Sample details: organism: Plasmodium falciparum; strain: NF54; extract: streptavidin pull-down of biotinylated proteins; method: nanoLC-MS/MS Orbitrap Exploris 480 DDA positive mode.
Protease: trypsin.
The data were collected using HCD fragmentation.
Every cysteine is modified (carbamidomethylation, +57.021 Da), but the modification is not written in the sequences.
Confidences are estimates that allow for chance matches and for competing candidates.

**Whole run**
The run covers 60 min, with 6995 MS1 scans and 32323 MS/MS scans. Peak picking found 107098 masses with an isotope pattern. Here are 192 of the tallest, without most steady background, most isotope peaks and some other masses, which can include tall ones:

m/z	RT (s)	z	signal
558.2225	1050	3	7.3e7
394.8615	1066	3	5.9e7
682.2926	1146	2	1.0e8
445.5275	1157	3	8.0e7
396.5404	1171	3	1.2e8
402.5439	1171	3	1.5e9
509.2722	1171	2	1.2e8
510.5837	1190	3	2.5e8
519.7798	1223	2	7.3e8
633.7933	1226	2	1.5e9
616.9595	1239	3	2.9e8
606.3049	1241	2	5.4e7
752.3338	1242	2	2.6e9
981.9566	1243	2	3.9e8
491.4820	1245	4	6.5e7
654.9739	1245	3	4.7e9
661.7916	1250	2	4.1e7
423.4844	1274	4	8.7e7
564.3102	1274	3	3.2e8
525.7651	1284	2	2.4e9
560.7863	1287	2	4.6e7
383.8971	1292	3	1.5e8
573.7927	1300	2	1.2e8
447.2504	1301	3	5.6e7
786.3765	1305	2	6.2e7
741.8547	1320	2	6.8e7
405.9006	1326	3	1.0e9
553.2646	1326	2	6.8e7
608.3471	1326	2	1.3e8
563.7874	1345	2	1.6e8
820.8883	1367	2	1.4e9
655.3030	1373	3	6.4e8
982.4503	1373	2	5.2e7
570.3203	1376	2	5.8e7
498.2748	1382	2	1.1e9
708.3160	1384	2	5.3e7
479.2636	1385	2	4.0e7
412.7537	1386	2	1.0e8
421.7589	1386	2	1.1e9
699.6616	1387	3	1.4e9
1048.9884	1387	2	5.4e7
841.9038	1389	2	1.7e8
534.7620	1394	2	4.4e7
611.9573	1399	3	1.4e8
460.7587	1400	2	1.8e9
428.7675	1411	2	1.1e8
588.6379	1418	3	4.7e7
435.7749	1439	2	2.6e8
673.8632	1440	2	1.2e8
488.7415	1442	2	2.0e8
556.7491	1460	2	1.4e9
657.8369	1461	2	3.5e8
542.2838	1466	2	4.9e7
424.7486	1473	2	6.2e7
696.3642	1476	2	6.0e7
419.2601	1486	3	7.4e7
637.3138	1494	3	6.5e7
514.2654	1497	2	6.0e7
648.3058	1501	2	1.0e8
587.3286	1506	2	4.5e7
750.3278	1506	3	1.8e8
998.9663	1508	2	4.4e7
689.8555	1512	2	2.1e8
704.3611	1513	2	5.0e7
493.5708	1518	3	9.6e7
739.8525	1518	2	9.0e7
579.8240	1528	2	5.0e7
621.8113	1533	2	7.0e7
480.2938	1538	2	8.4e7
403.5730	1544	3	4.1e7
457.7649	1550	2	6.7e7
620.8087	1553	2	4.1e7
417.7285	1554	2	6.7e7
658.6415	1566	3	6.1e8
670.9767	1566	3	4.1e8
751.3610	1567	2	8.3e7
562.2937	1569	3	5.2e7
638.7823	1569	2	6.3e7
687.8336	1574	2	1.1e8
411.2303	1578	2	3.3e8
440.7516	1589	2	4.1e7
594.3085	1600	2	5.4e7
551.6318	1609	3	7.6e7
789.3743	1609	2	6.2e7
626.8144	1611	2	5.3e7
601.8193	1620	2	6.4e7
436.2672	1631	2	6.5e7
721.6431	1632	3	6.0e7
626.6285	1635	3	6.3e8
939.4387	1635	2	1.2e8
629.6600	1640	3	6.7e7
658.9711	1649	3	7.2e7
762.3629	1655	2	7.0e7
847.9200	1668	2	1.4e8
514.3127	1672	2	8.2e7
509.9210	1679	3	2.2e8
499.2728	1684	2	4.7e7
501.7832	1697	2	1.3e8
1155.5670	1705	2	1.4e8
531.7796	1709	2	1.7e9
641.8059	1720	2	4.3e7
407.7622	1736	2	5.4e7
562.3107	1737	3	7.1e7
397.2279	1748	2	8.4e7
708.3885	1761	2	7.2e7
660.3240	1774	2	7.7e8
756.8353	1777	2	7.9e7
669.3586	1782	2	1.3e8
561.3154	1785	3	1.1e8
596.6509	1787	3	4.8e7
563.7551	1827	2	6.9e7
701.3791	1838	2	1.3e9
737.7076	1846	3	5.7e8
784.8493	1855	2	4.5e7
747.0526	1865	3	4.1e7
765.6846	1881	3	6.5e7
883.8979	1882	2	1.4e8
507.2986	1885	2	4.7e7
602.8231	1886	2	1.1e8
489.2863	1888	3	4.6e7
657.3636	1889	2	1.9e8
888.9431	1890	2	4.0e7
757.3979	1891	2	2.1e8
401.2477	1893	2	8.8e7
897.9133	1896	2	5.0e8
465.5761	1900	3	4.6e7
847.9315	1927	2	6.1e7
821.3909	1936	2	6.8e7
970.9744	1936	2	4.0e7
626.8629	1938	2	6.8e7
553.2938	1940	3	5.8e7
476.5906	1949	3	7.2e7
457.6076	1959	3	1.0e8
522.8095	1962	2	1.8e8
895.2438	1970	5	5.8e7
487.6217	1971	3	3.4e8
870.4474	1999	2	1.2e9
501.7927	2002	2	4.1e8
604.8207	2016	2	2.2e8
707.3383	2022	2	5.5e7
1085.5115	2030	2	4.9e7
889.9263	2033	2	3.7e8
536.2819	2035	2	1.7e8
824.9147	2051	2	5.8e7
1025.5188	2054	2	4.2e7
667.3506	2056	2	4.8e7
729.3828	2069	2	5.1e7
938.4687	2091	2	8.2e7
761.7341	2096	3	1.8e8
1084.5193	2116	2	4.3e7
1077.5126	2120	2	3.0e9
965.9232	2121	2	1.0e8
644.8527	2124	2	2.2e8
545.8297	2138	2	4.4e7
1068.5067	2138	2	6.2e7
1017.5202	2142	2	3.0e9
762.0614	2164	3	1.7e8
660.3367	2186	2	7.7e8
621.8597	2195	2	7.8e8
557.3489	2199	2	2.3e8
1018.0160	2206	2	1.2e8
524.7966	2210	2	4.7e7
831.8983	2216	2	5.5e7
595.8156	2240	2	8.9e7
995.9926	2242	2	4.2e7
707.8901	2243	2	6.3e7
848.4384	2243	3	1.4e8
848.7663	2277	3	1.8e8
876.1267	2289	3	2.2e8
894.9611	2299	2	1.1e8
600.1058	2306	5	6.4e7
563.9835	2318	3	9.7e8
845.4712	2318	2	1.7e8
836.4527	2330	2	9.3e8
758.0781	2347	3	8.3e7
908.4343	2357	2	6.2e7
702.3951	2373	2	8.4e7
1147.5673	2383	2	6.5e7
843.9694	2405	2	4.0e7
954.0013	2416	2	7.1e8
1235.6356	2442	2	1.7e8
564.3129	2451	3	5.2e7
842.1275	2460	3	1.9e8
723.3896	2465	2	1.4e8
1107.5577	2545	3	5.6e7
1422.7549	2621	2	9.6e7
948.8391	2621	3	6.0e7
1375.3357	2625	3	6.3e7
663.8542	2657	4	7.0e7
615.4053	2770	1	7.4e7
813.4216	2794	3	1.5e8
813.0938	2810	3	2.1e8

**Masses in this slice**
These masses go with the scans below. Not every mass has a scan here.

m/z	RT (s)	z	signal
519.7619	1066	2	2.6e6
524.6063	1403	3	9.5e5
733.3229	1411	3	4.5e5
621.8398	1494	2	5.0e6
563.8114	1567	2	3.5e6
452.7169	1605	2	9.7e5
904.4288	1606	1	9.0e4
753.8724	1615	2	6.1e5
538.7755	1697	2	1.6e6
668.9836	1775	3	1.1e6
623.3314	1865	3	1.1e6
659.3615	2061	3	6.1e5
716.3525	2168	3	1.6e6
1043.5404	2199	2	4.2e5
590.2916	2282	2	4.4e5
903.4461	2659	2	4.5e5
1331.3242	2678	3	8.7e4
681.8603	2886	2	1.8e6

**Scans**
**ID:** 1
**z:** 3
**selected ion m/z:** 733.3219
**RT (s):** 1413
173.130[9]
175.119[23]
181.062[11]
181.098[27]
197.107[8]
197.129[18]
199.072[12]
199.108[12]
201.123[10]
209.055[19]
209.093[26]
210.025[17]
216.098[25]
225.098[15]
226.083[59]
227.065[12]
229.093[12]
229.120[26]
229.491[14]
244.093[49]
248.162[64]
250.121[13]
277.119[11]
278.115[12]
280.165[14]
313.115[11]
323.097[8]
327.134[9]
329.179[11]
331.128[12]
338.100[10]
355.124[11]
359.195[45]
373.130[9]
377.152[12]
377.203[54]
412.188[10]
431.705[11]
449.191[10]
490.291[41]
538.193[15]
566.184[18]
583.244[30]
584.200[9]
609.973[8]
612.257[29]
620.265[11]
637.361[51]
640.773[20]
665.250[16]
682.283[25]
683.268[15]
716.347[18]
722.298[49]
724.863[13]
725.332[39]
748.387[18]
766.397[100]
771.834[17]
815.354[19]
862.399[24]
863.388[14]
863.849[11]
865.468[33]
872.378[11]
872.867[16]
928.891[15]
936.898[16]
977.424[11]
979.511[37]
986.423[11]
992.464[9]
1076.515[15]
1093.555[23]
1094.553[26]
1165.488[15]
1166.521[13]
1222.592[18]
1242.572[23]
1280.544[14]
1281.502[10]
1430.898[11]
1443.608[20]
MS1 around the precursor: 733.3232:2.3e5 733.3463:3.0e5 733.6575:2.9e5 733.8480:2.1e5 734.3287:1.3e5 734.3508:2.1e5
Assignments: y1 175.119, a2 199.108, b2-H2O 209.093, y3^2 225.098, int(ENS-H2O) 313.115, int(ENS) 331.128, y6^2 431.705, y3 449.191, y4 612.257, y10^2 640.773, y11^2 722.298, y5 725.332, y12^2 771.834, y13^2 815.354, y6 862.399, y14-NH3^2 863.849, y14^2 872.378, y15^2 936.898, y7 977.424, y16^2 986.423, y9 1165.488, y10 1280.544, y11 1443.608
Candidate sequences:
- EPVENSVYDSTDHIYNCR, 99%
Further peaks fit a co-eluting peptide: ENENNVEFIETK, 2+, precursor 733.35. Ions: b2 244.093, y2 248.162, y3 377.203, y4 490.291, y6 766.397, y7 865.468, y8 979.511, y9 1093.555, y10 1222.592

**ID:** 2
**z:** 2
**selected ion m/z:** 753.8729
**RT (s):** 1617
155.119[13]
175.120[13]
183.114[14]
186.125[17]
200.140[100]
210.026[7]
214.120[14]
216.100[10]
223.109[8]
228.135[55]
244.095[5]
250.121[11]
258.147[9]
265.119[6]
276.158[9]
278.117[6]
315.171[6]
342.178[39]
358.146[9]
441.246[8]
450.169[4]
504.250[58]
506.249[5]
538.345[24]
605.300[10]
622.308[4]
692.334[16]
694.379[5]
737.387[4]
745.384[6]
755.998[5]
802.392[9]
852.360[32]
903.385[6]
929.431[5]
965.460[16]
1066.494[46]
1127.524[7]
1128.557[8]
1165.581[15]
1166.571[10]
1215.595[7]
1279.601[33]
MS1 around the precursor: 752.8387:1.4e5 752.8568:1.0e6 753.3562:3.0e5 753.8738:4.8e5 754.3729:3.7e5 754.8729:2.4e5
Assignments: int(NV-CO) 186.125, a2 200.140, int(NV) 214.120, b2 228.135, y2-H2O 258.147, y2 276.158, b3 342.178, int(PME) 358.146, b4 441.246, y4 504.250, y5 605.300, y6 692.334, y7 852.360, y8 965.460, y9 1066.494, y10 1165.581, y11 1279.601
Candidate sequences:
- NINVTICSTPMEK, 99%

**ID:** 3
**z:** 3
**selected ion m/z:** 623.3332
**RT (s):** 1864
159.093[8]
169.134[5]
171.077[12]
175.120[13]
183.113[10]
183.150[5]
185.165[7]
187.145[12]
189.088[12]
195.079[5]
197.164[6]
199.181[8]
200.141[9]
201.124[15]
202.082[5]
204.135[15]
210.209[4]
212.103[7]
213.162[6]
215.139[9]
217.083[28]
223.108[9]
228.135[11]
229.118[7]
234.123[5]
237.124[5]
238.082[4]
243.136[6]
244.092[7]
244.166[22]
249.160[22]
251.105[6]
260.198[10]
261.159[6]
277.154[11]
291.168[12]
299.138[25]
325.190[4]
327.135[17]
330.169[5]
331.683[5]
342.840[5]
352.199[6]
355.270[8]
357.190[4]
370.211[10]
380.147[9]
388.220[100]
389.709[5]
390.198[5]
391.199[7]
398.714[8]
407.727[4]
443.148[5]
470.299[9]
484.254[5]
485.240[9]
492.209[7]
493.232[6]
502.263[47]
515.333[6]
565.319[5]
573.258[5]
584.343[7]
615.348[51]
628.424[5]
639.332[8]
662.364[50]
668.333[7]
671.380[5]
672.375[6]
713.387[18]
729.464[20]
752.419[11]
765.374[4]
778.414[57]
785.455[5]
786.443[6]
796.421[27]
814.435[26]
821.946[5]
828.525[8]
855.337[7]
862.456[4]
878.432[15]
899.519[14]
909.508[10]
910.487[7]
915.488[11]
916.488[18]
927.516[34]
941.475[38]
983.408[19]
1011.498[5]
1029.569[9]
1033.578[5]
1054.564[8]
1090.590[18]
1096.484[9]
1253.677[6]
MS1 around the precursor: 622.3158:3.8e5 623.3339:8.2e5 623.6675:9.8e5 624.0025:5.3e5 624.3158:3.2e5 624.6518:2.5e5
Assignments: b3-H2O^2 169.134, int(TL-CO) 187.145, int(LN-CO) 200.141, int(LD-CO) 201.124, y2 204.135, int(NP) 212.103, int(TL) 215.139, int(LN) 228.135, int(LD) 229.118, int(NE) 244.092, int(LY-CO) 249.160, int(LY) 277.154, y3 291.168, int(NPS) 299.138, int(LNP) 325.190, int(YY) 327.135, b3 355.270, y4-H2O 370.211, y4 388.220, y7^2 389.709, int(YLN) 391.199, b7-H2O^2 398.714, b4 470.299, y5-H2O 484.254, y5-NH3 485.240, y5 502.263, b5 584.343, y6 615.348, b6 713.387, y7 778.414, a7 786.443, b7-H2O 796.421, b7 814.435, a8 899.519, b8-H2O 909.508, b8-NH3 910.487, b8 927.516, y8 941.475, y9 1054.564, b9 1090.590
Candidate sequences:
- KLLDNETLYYLNPSGK, 99%

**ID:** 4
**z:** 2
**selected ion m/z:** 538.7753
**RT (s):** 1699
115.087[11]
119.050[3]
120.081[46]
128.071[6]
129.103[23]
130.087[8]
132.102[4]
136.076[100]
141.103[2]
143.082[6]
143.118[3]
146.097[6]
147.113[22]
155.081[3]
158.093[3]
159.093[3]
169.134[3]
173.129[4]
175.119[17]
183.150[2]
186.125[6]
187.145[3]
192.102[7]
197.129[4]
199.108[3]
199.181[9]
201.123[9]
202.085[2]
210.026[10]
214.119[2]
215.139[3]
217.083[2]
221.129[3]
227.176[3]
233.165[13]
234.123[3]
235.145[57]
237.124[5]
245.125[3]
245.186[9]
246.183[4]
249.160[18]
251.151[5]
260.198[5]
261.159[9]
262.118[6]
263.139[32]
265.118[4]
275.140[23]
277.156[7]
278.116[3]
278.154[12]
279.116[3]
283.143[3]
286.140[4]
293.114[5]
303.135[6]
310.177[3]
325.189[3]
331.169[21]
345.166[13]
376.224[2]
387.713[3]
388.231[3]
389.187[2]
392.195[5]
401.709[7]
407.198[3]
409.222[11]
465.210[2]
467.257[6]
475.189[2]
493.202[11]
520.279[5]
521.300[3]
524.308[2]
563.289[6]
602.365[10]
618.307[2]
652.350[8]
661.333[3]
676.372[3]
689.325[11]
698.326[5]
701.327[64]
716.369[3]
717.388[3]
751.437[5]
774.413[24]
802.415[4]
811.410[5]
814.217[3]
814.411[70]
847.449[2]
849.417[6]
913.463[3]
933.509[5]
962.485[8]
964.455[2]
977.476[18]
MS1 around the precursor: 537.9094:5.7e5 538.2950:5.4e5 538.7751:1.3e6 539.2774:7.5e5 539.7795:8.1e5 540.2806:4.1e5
Assignments: immonium F 120.081, immonium Y 136.076, y1-NH3 158.093, y1 175.119, a2 235.145, int(YI-CO) 249.160, b2 263.139, int(YE-CO) 265.118, int(YI) 277.156, int(YE) 293.114, b3 376.224, y3-NH3 392.195, y3 409.222, y5 701.327, y6 814.411, y7 977.476
Candidate sequences:
- VYIYEFSR, 98%

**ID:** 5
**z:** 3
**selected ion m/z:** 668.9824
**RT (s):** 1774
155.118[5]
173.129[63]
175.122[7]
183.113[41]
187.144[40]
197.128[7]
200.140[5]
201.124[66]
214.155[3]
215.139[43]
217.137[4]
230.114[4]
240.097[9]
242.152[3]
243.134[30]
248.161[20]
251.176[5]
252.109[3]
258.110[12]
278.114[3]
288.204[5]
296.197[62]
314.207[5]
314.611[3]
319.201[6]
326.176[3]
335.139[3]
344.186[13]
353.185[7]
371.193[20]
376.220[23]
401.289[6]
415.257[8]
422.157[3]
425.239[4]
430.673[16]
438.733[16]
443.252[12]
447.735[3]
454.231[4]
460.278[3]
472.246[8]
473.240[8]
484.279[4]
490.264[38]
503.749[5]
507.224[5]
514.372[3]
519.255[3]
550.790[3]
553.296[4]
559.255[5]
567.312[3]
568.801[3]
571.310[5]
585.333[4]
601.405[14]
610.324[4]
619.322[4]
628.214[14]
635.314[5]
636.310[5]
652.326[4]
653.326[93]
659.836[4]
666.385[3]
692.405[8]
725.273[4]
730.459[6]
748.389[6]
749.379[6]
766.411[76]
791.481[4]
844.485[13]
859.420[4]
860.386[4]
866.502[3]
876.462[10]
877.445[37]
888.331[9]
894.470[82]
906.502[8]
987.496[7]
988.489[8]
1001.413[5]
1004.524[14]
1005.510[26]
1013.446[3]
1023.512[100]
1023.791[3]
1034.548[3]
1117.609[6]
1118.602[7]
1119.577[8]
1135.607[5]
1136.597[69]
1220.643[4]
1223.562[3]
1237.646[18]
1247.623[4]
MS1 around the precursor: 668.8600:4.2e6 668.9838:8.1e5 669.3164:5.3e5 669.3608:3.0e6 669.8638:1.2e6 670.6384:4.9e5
Assignments: y1 175.122, y2 288.204, b5^2 314.611, y3 401.289, y4 514.372, y9-NH3^2 550.790, y5 601.405, b5 628.214, b6 725.273, y6 730.459, y7 844.485, b7 888.331, y8-NH3 987.496, b8 1001.413, y8 1004.524, y9 1117.609
Candidate sequences:
- DCTHNPYICNESLIIR, 90%
Further peaks fit a co-eluting peptide: VTLEQLYNGATK, 2+, precursor 668.86. Ions: b2 201.124, y2 248.161, b3 314.207, y3 319.201, y4 376.220, b4 443.252, y5 490.264, b5 571.310, y6 653.326, y7 766.411, y8 894.470, y9 1023.512, y10 1136.597, y11 1237.646

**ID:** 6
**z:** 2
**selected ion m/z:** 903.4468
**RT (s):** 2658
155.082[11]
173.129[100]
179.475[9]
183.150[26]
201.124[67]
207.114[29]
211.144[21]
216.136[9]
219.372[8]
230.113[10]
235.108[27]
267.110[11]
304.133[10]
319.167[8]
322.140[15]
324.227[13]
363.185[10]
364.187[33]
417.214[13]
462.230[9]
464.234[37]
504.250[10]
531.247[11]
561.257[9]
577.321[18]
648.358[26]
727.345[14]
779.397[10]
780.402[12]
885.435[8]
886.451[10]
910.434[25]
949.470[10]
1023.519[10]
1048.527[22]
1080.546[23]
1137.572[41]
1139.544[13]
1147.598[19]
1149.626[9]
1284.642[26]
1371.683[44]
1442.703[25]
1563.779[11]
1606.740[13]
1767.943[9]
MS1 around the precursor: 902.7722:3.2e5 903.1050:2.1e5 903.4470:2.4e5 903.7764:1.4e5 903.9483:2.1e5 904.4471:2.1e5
Assignments: a2 173.129, b2 201.124, int(YA-CO) 207.114, int(YA) 235.108, int(YAS) 322.140, y3 363.185, b3 364.187, b4-H2O 417.214, y4 464.234, b5-H2O 504.250, y5 577.321, y6 648.358, y7 779.397, y8 910.434, y9 1023.519, y10 1080.546, y11 1137.572, y12 1284.642, y13 1371.683, y14 1442.703
Candidate sequences:
- TVYASFGGLMMALTTDK, 99%

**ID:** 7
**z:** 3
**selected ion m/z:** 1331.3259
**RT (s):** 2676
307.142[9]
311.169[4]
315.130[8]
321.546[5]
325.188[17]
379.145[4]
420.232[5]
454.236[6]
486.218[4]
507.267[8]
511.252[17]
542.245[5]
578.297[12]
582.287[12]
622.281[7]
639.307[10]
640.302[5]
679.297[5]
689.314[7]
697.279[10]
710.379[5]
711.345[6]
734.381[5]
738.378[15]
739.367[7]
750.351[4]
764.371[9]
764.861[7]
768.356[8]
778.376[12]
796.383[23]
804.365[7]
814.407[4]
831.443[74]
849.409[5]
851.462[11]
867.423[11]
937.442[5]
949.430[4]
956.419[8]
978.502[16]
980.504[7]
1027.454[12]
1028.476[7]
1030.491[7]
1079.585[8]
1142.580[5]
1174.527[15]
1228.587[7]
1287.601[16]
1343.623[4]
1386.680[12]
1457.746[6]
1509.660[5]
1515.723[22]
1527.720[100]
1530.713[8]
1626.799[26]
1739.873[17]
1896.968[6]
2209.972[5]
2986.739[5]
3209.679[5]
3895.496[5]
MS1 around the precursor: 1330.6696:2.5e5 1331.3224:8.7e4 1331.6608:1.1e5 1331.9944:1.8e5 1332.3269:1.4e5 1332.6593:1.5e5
Assignments: y2 307.142, int(QGE) 315.130, int(PVQ) 325.188, int(CAF) 379.145, y3 420.232, b4 486.218, y4 507.267, int(PVQGE) 511.252, int(PNVCA) 542.245, y5 578.297, int(PVQGEA) 582.287, b6-H2O 679.297, int(PNVCAF) 689.314, y7 734.381, y14^2 764.371, b7-H2O 778.376, b7 796.383, y8-NH3 814.407, y8 831.443, b8 956.419, y9 978.502, b9 1027.454, b10 1174.527, y11 1228.587, b11 1287.601, y12 1343.623, b12 1386.680, b13 1515.723, y14 1527.720, y15 1626.799, y16 1739.873
Candidate sequences:
- ELQDPNVCAFIVEPVQGEAGVIVPSDSYFPGVASLCK, 99%

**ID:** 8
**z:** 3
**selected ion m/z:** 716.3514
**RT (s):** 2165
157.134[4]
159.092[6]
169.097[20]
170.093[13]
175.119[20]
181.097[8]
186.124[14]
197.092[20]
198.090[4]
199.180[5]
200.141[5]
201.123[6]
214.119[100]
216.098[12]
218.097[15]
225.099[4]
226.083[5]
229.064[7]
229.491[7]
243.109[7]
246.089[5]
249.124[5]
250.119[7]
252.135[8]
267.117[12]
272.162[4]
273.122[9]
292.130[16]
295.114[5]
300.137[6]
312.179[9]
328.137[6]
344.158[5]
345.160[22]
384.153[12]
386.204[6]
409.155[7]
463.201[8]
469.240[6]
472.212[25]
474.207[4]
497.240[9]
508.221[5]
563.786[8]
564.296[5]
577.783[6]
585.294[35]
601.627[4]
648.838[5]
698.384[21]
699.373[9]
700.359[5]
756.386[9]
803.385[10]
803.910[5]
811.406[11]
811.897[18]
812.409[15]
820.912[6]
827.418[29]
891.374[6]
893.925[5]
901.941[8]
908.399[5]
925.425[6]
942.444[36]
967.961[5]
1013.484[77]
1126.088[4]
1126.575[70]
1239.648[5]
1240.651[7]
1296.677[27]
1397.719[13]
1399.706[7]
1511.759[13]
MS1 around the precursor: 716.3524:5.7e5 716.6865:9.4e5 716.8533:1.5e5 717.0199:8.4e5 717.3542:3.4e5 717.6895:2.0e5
Assignments: y1 175.119, a2 186.124, b2-NH3 197.092, b2 214.119, int(NT) 216.098, int(NM-CO) 218.097, int(QN) 243.109, int(NM) 246.089, int(MY-CO) 267.117, int(TGI) 272.162, int(NTG) 273.122, int(YQ) 292.130, int(MY) 295.114, y2 312.179, b3-NH3 328.137, int(QNT) 344.158, b3 345.160, int(NTGI) 386.204, int(NMY) 409.155, y3 472.212, b4 508.221, y9^2 563.786, y4 585.294, y11^2 648.838, y5 698.384, y12^2 699.373, y13^2 756.386, y14-H2O^2 811.406, y14-NH3^2 811.897, y6 827.418, b8-NH3 891.374, y15^2 901.941, b8 908.399, y7-NH3 925.425, y7 942.444, y8 1013.484, y9 1126.575, y10 1239.648, y10+i 1240.651, y11 1296.677, y12 1397.719, y13 1511.759
Candidate sequences:
- VNMYQNTGIIADEILCHR, 99%

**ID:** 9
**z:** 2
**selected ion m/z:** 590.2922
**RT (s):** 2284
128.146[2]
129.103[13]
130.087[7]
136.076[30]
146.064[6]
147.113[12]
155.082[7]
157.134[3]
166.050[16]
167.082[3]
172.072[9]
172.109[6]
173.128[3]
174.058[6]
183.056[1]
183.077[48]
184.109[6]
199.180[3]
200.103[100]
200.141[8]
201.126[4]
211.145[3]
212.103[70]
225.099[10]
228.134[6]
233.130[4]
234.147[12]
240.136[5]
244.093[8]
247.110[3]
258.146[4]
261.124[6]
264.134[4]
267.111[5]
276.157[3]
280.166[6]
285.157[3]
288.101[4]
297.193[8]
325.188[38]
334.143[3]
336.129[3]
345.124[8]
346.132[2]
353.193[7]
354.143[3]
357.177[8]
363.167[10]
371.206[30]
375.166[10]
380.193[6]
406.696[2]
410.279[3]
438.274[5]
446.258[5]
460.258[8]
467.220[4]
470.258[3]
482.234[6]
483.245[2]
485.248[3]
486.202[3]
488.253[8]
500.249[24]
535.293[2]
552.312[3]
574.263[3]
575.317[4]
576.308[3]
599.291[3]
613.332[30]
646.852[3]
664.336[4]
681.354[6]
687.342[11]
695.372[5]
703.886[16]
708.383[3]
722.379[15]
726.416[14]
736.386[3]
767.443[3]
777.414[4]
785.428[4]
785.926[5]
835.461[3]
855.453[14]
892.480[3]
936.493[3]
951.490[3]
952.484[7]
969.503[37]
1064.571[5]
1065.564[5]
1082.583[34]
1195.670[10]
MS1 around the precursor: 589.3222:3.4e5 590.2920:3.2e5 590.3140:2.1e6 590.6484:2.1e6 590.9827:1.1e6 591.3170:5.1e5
Assignments: y1-H2O 129.103, y1-NH3 130.087, a1 146.064, y1 147.113, b1 174.058, y2-H2O 258.146, y2 276.157, b2 288.101, b3 345.124, y4 446.258, y6 722.379, y7 835.461, y8 892.480
Candidate sequences:
- [+42.0106]-MNGIFEGIEK, 90%
Further peaks fit a co-eluting peptide: AQYPNILNEIIEHSK, 3+, precursor 590.31. Ions: b2 200.103, y2 234.147, b3 363.167, y3 371.206, y4 500.249, b5 574.263, y5 613.332, y6 726.416, y8 969.503, y9 1082.583, y10 1195.670

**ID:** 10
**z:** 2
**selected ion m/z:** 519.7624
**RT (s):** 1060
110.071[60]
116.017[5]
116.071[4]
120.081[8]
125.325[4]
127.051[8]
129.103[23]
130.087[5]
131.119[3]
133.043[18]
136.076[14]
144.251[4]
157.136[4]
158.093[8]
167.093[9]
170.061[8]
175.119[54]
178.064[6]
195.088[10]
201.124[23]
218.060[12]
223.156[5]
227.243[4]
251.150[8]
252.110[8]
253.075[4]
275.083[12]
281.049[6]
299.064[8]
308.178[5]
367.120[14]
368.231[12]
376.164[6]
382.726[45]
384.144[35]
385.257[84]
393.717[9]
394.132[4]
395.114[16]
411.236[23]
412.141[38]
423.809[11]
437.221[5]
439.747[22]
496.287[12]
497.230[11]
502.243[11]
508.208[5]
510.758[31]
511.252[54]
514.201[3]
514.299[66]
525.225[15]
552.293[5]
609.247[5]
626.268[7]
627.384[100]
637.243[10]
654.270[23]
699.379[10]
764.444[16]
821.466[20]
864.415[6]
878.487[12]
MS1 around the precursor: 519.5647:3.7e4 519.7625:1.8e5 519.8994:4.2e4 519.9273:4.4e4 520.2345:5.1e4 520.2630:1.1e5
Assignments: immonium H 110.071, a1 133.043, y1-NH3 158.093, int(GH-CO) 167.093, y1 175.119, int(GH) 195.088, b2 218.060, int(HL-CO) 223.156, int(HL) 251.150, int(GGH) 252.110, b3 275.083, y3-NH3 368.231, b7^2 376.164, y6^2 382.726, a4 384.144, y3 385.257, b4-H2O 394.132, y7^2 411.236, b4 412.141, y8^2 439.747, y4-H2O 496.287, a5 497.230, p-H2O^2 510.758, p-NH3^2 511.252, y4 514.299, b5 525.225, y5 627.384, b6 654.270, y6 764.444, y7 821.466, y8 878.487
Candidate sequences:
- CGGHLEPLR, 99%

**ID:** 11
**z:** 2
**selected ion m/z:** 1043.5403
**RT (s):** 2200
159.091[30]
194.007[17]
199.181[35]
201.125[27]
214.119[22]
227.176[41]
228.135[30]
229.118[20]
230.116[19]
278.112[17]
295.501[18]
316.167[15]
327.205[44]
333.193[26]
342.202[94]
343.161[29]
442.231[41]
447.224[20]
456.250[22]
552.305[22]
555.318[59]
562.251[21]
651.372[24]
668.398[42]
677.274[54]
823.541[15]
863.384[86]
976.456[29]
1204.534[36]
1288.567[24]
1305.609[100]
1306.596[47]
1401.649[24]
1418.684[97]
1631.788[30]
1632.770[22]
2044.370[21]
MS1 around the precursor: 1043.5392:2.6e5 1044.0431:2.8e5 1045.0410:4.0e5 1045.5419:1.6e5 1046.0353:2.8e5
Assignments: a2 199.181, int(IS) 201.125, int(NV) 214.119, b2 227.176, int(IN) 228.135, int(LD) 229.118, int(INV) 327.205, b3 342.202, int(DIN) 343.161, int(DINV) 442.231, y4 447.224, int(LDIN) 456.250, b5-NH3 552.305, y5 562.251, b6-NH3 651.372, b6 668.398, y6 677.274, y8 863.384, y9 976.456, y11 1204.534, y12-NH3 1288.567, y12 1305.609, y13-NH3 1401.649, y13 1418.684, y15 1631.788
Candidate sequences:
- ILDINVITNNISVDDNADK, 99%

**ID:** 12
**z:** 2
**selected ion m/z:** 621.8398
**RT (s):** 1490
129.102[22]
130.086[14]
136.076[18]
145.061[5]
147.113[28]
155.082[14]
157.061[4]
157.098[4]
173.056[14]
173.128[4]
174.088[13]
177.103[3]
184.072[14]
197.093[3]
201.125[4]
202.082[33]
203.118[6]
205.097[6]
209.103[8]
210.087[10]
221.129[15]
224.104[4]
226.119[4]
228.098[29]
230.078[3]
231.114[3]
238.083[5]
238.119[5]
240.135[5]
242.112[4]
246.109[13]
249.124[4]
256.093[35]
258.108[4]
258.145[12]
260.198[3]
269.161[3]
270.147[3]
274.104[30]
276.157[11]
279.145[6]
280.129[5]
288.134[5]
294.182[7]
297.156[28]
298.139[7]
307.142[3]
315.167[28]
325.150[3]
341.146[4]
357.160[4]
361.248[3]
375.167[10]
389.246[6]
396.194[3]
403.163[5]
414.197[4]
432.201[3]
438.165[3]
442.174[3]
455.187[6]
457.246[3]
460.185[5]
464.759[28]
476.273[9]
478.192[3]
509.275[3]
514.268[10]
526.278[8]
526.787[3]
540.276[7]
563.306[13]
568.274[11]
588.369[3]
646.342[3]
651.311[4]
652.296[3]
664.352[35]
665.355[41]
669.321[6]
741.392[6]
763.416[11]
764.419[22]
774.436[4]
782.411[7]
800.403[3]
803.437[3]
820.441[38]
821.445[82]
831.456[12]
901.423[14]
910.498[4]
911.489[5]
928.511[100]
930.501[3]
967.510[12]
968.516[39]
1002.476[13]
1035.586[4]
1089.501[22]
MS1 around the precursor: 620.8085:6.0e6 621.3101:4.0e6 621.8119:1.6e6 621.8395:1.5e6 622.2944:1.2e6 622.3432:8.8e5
Assignments: y1-H2O 129.102, y1-NH3 130.086, y1 147.113, a2 174.088, b2-H2O 184.072, b2 202.082, y2 260.198, b3-H2O 297.156, b3-NH3 298.139, b3 315.167, int(PGGE) 341.146, y3 361.248, int(GENI) 414.197, int(PGGEN) 455.187, y9^2 464.759, int(PGGENI) 568.274, y5 588.369, y7 774.436, y8 831.456, y9-H2O 910.498, y9-NH3 911.489, y9 928.511
Candidate sequences:
- NSIPGGENITLK, 99%
Further peaks fit a co-eluting peptide: GPSTCNLGYFK, 2+, precursor 622.29. Ions: b2 155.082, b3 242.112, y2 294.182, y3 457.246, y4 514.268, y6 741.392, y7 901.423, y8 1002.476, y9 1089.501

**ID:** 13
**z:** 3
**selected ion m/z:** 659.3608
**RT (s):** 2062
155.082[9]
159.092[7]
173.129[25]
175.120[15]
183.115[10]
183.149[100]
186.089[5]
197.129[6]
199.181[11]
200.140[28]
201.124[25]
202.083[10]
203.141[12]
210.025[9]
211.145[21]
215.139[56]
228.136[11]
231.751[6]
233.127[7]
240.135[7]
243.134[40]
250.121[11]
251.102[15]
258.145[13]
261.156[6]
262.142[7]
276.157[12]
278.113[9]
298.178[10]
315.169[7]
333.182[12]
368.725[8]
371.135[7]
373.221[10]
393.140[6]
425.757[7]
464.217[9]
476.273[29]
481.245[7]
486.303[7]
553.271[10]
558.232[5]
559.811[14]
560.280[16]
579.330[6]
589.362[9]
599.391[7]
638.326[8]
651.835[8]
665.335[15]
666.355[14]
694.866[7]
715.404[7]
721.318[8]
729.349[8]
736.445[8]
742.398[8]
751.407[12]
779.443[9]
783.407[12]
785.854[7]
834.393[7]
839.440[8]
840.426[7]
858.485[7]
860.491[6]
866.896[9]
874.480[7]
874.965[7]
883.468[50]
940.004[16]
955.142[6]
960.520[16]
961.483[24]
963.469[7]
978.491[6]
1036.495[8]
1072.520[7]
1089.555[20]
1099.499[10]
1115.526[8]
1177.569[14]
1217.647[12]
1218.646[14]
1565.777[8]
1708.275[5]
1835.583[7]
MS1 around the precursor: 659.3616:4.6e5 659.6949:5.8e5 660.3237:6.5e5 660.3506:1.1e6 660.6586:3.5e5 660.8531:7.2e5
Assignments: a2 183.149, b2 211.145, y2-H2O 258.145, y2 276.157, b3 298.178, int(SLN) 315.169, y4 476.273, y5 589.362, b13-NH3^2 742.398, y13^2 783.407, y15-NH3^2 874.965, y15^2 883.468, y16^2 940.004, y8 960.520, y9-NH3 1072.520, y9 1089.555, y10 1217.647, y10+i 1218.646, y13 1565.777
Candidate sequences:
- PISLNSFKEEELISLEK, 99%
Further peaks fit a co-eluting peptide: DYNFLIYAGSR, 2+, precursor 659.83. Ions: y1 175.120, b3 393.140, y5 553.271, y6 666.355, y7 779.443

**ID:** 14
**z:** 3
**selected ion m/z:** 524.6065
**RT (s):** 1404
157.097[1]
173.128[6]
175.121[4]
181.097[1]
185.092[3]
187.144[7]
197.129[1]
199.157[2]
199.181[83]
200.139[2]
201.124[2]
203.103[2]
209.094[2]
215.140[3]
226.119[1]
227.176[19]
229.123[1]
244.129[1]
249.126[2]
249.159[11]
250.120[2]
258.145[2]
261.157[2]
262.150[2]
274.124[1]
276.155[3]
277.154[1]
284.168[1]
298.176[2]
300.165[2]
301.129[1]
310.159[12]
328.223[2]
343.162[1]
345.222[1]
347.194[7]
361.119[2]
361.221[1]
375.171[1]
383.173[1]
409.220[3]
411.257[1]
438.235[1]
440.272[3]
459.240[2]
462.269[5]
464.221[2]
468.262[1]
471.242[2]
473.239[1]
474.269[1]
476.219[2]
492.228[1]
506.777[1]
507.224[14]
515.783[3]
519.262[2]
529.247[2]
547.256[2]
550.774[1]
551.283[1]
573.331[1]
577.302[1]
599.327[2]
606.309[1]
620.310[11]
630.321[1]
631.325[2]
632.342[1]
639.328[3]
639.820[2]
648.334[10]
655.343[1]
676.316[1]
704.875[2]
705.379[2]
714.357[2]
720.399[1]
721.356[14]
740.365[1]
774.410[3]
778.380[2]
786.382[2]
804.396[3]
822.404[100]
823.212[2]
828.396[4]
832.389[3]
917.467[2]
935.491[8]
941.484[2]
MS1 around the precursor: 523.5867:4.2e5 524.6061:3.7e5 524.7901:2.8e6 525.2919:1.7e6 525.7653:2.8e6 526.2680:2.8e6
Assignments: y1 175.121, a2 249.159, y2 262.150, b2 277.154, y5^2 300.165, y3 361.221, y4 462.269, y8^2 471.242, b7-NH3^2 547.256, y5 599.327, b8^2 606.309, b3 631.325, y9-H2O^2 639.328, y9-NH3^2 639.820, y9^2 648.334, y10^2 704.875, y10^2+i 705.379, y6 714.357, y7 828.396, y8 941.484
Candidate sequences:
- YIK[+226.0776]INDHTVSR, 40%

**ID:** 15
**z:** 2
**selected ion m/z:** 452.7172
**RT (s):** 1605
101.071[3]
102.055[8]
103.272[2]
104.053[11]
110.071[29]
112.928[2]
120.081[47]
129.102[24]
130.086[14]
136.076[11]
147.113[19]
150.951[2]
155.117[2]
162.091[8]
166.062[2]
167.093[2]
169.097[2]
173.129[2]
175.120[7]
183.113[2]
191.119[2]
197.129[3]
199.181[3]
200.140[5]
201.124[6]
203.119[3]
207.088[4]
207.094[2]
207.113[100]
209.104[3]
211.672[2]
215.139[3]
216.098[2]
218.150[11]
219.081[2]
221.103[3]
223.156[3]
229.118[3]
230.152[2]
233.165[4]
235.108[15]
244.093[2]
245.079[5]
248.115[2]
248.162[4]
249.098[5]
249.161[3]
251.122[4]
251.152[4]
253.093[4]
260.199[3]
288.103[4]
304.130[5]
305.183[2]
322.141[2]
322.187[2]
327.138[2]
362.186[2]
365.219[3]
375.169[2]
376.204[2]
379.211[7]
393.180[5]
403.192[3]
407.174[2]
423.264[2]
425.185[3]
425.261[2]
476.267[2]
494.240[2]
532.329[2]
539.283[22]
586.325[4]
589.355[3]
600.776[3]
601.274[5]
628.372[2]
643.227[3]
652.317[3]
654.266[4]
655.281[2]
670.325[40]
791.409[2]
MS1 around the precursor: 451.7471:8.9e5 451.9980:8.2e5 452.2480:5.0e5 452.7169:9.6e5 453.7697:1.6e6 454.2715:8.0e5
Assignments: immonium M 104.053, immonium F 120.081, y1-H2O 129.102, y1-NH3 130.086, y1 147.113, y2-H2O 200.140, y2-NH3 201.124, a2 207.113, y2 218.150, int(MS) 219.081, b2 235.108, int(SSF-H2O) 304.130, int(SSF) 322.141, y3 365.219, int(SSFA) 393.180, y5 539.283, y6-H2O 652.317, y6 670.325
Candidate sequences:
- SFMSSFAK, 98%

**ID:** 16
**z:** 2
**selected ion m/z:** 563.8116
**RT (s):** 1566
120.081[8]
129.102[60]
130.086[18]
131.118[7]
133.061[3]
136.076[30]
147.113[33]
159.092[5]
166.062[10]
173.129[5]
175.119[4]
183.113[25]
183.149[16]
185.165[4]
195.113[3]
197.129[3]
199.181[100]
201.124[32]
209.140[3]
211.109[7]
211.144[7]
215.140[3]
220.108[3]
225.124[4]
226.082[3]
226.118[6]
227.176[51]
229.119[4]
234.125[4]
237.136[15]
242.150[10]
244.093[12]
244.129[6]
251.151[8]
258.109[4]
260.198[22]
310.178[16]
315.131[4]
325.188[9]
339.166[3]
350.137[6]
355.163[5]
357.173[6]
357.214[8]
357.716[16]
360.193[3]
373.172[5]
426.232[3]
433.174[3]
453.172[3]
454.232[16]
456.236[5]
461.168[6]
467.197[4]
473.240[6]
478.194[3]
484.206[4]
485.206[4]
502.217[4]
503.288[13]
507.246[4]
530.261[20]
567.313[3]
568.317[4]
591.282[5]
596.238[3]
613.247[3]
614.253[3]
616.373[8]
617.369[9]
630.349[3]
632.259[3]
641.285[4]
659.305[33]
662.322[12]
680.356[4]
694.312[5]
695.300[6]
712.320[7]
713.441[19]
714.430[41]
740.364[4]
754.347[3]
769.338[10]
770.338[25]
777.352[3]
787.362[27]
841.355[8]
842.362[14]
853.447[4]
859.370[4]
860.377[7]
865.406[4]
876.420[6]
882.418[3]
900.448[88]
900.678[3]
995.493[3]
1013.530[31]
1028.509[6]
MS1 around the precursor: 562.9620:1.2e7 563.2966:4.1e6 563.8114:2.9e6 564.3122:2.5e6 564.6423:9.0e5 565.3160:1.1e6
Assignments: y1-H2O 129.102, y1-NH3 130.086, immonium Y 136.076, y1 147.113, a2 199.181, b2 227.176, int(LQ) 242.150, int(QE) 258.109, y2 310.178, int(QEG) 315.131, int(EGY) 350.137, y3 473.240, int(QEGY) 478.194, y4 530.261, y5 659.305, y6-NH3 770.338, y6 787.362, y7 900.448, y8 1013.530
Candidate sequences:
- ILLQEGYYK, 99%

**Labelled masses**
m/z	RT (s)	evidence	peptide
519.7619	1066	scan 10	CGGHLEPLR
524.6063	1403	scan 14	YIK[+226.0776]INDHTVSR (only a guess)
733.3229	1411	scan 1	EPVENSVYDSTDHIYNCR
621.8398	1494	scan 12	NSIPGGENITLK
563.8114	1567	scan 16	ILLQEGYYK
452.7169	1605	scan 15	SFMSSFAK
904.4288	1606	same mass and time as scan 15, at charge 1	SFMSSFAK
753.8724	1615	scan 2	NINVTICSTPMEK
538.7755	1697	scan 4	VYIYEFSR
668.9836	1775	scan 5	DCTHNPYICNESLIIR
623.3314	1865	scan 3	KLLDNETLYYLNPSGK
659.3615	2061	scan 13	PISLNSFKEEELISLEK
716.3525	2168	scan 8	VNMYQNTGIIADEILCHR
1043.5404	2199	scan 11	ILDINVITNNISVDDNADK
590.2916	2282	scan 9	[+42.0106]-MNGIFEGIEK
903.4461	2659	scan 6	TVYASFGGLMMALTTDK
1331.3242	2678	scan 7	ELQDPNVCAFIVEPVQGEAGVIVPSDSYFPGVASLCK
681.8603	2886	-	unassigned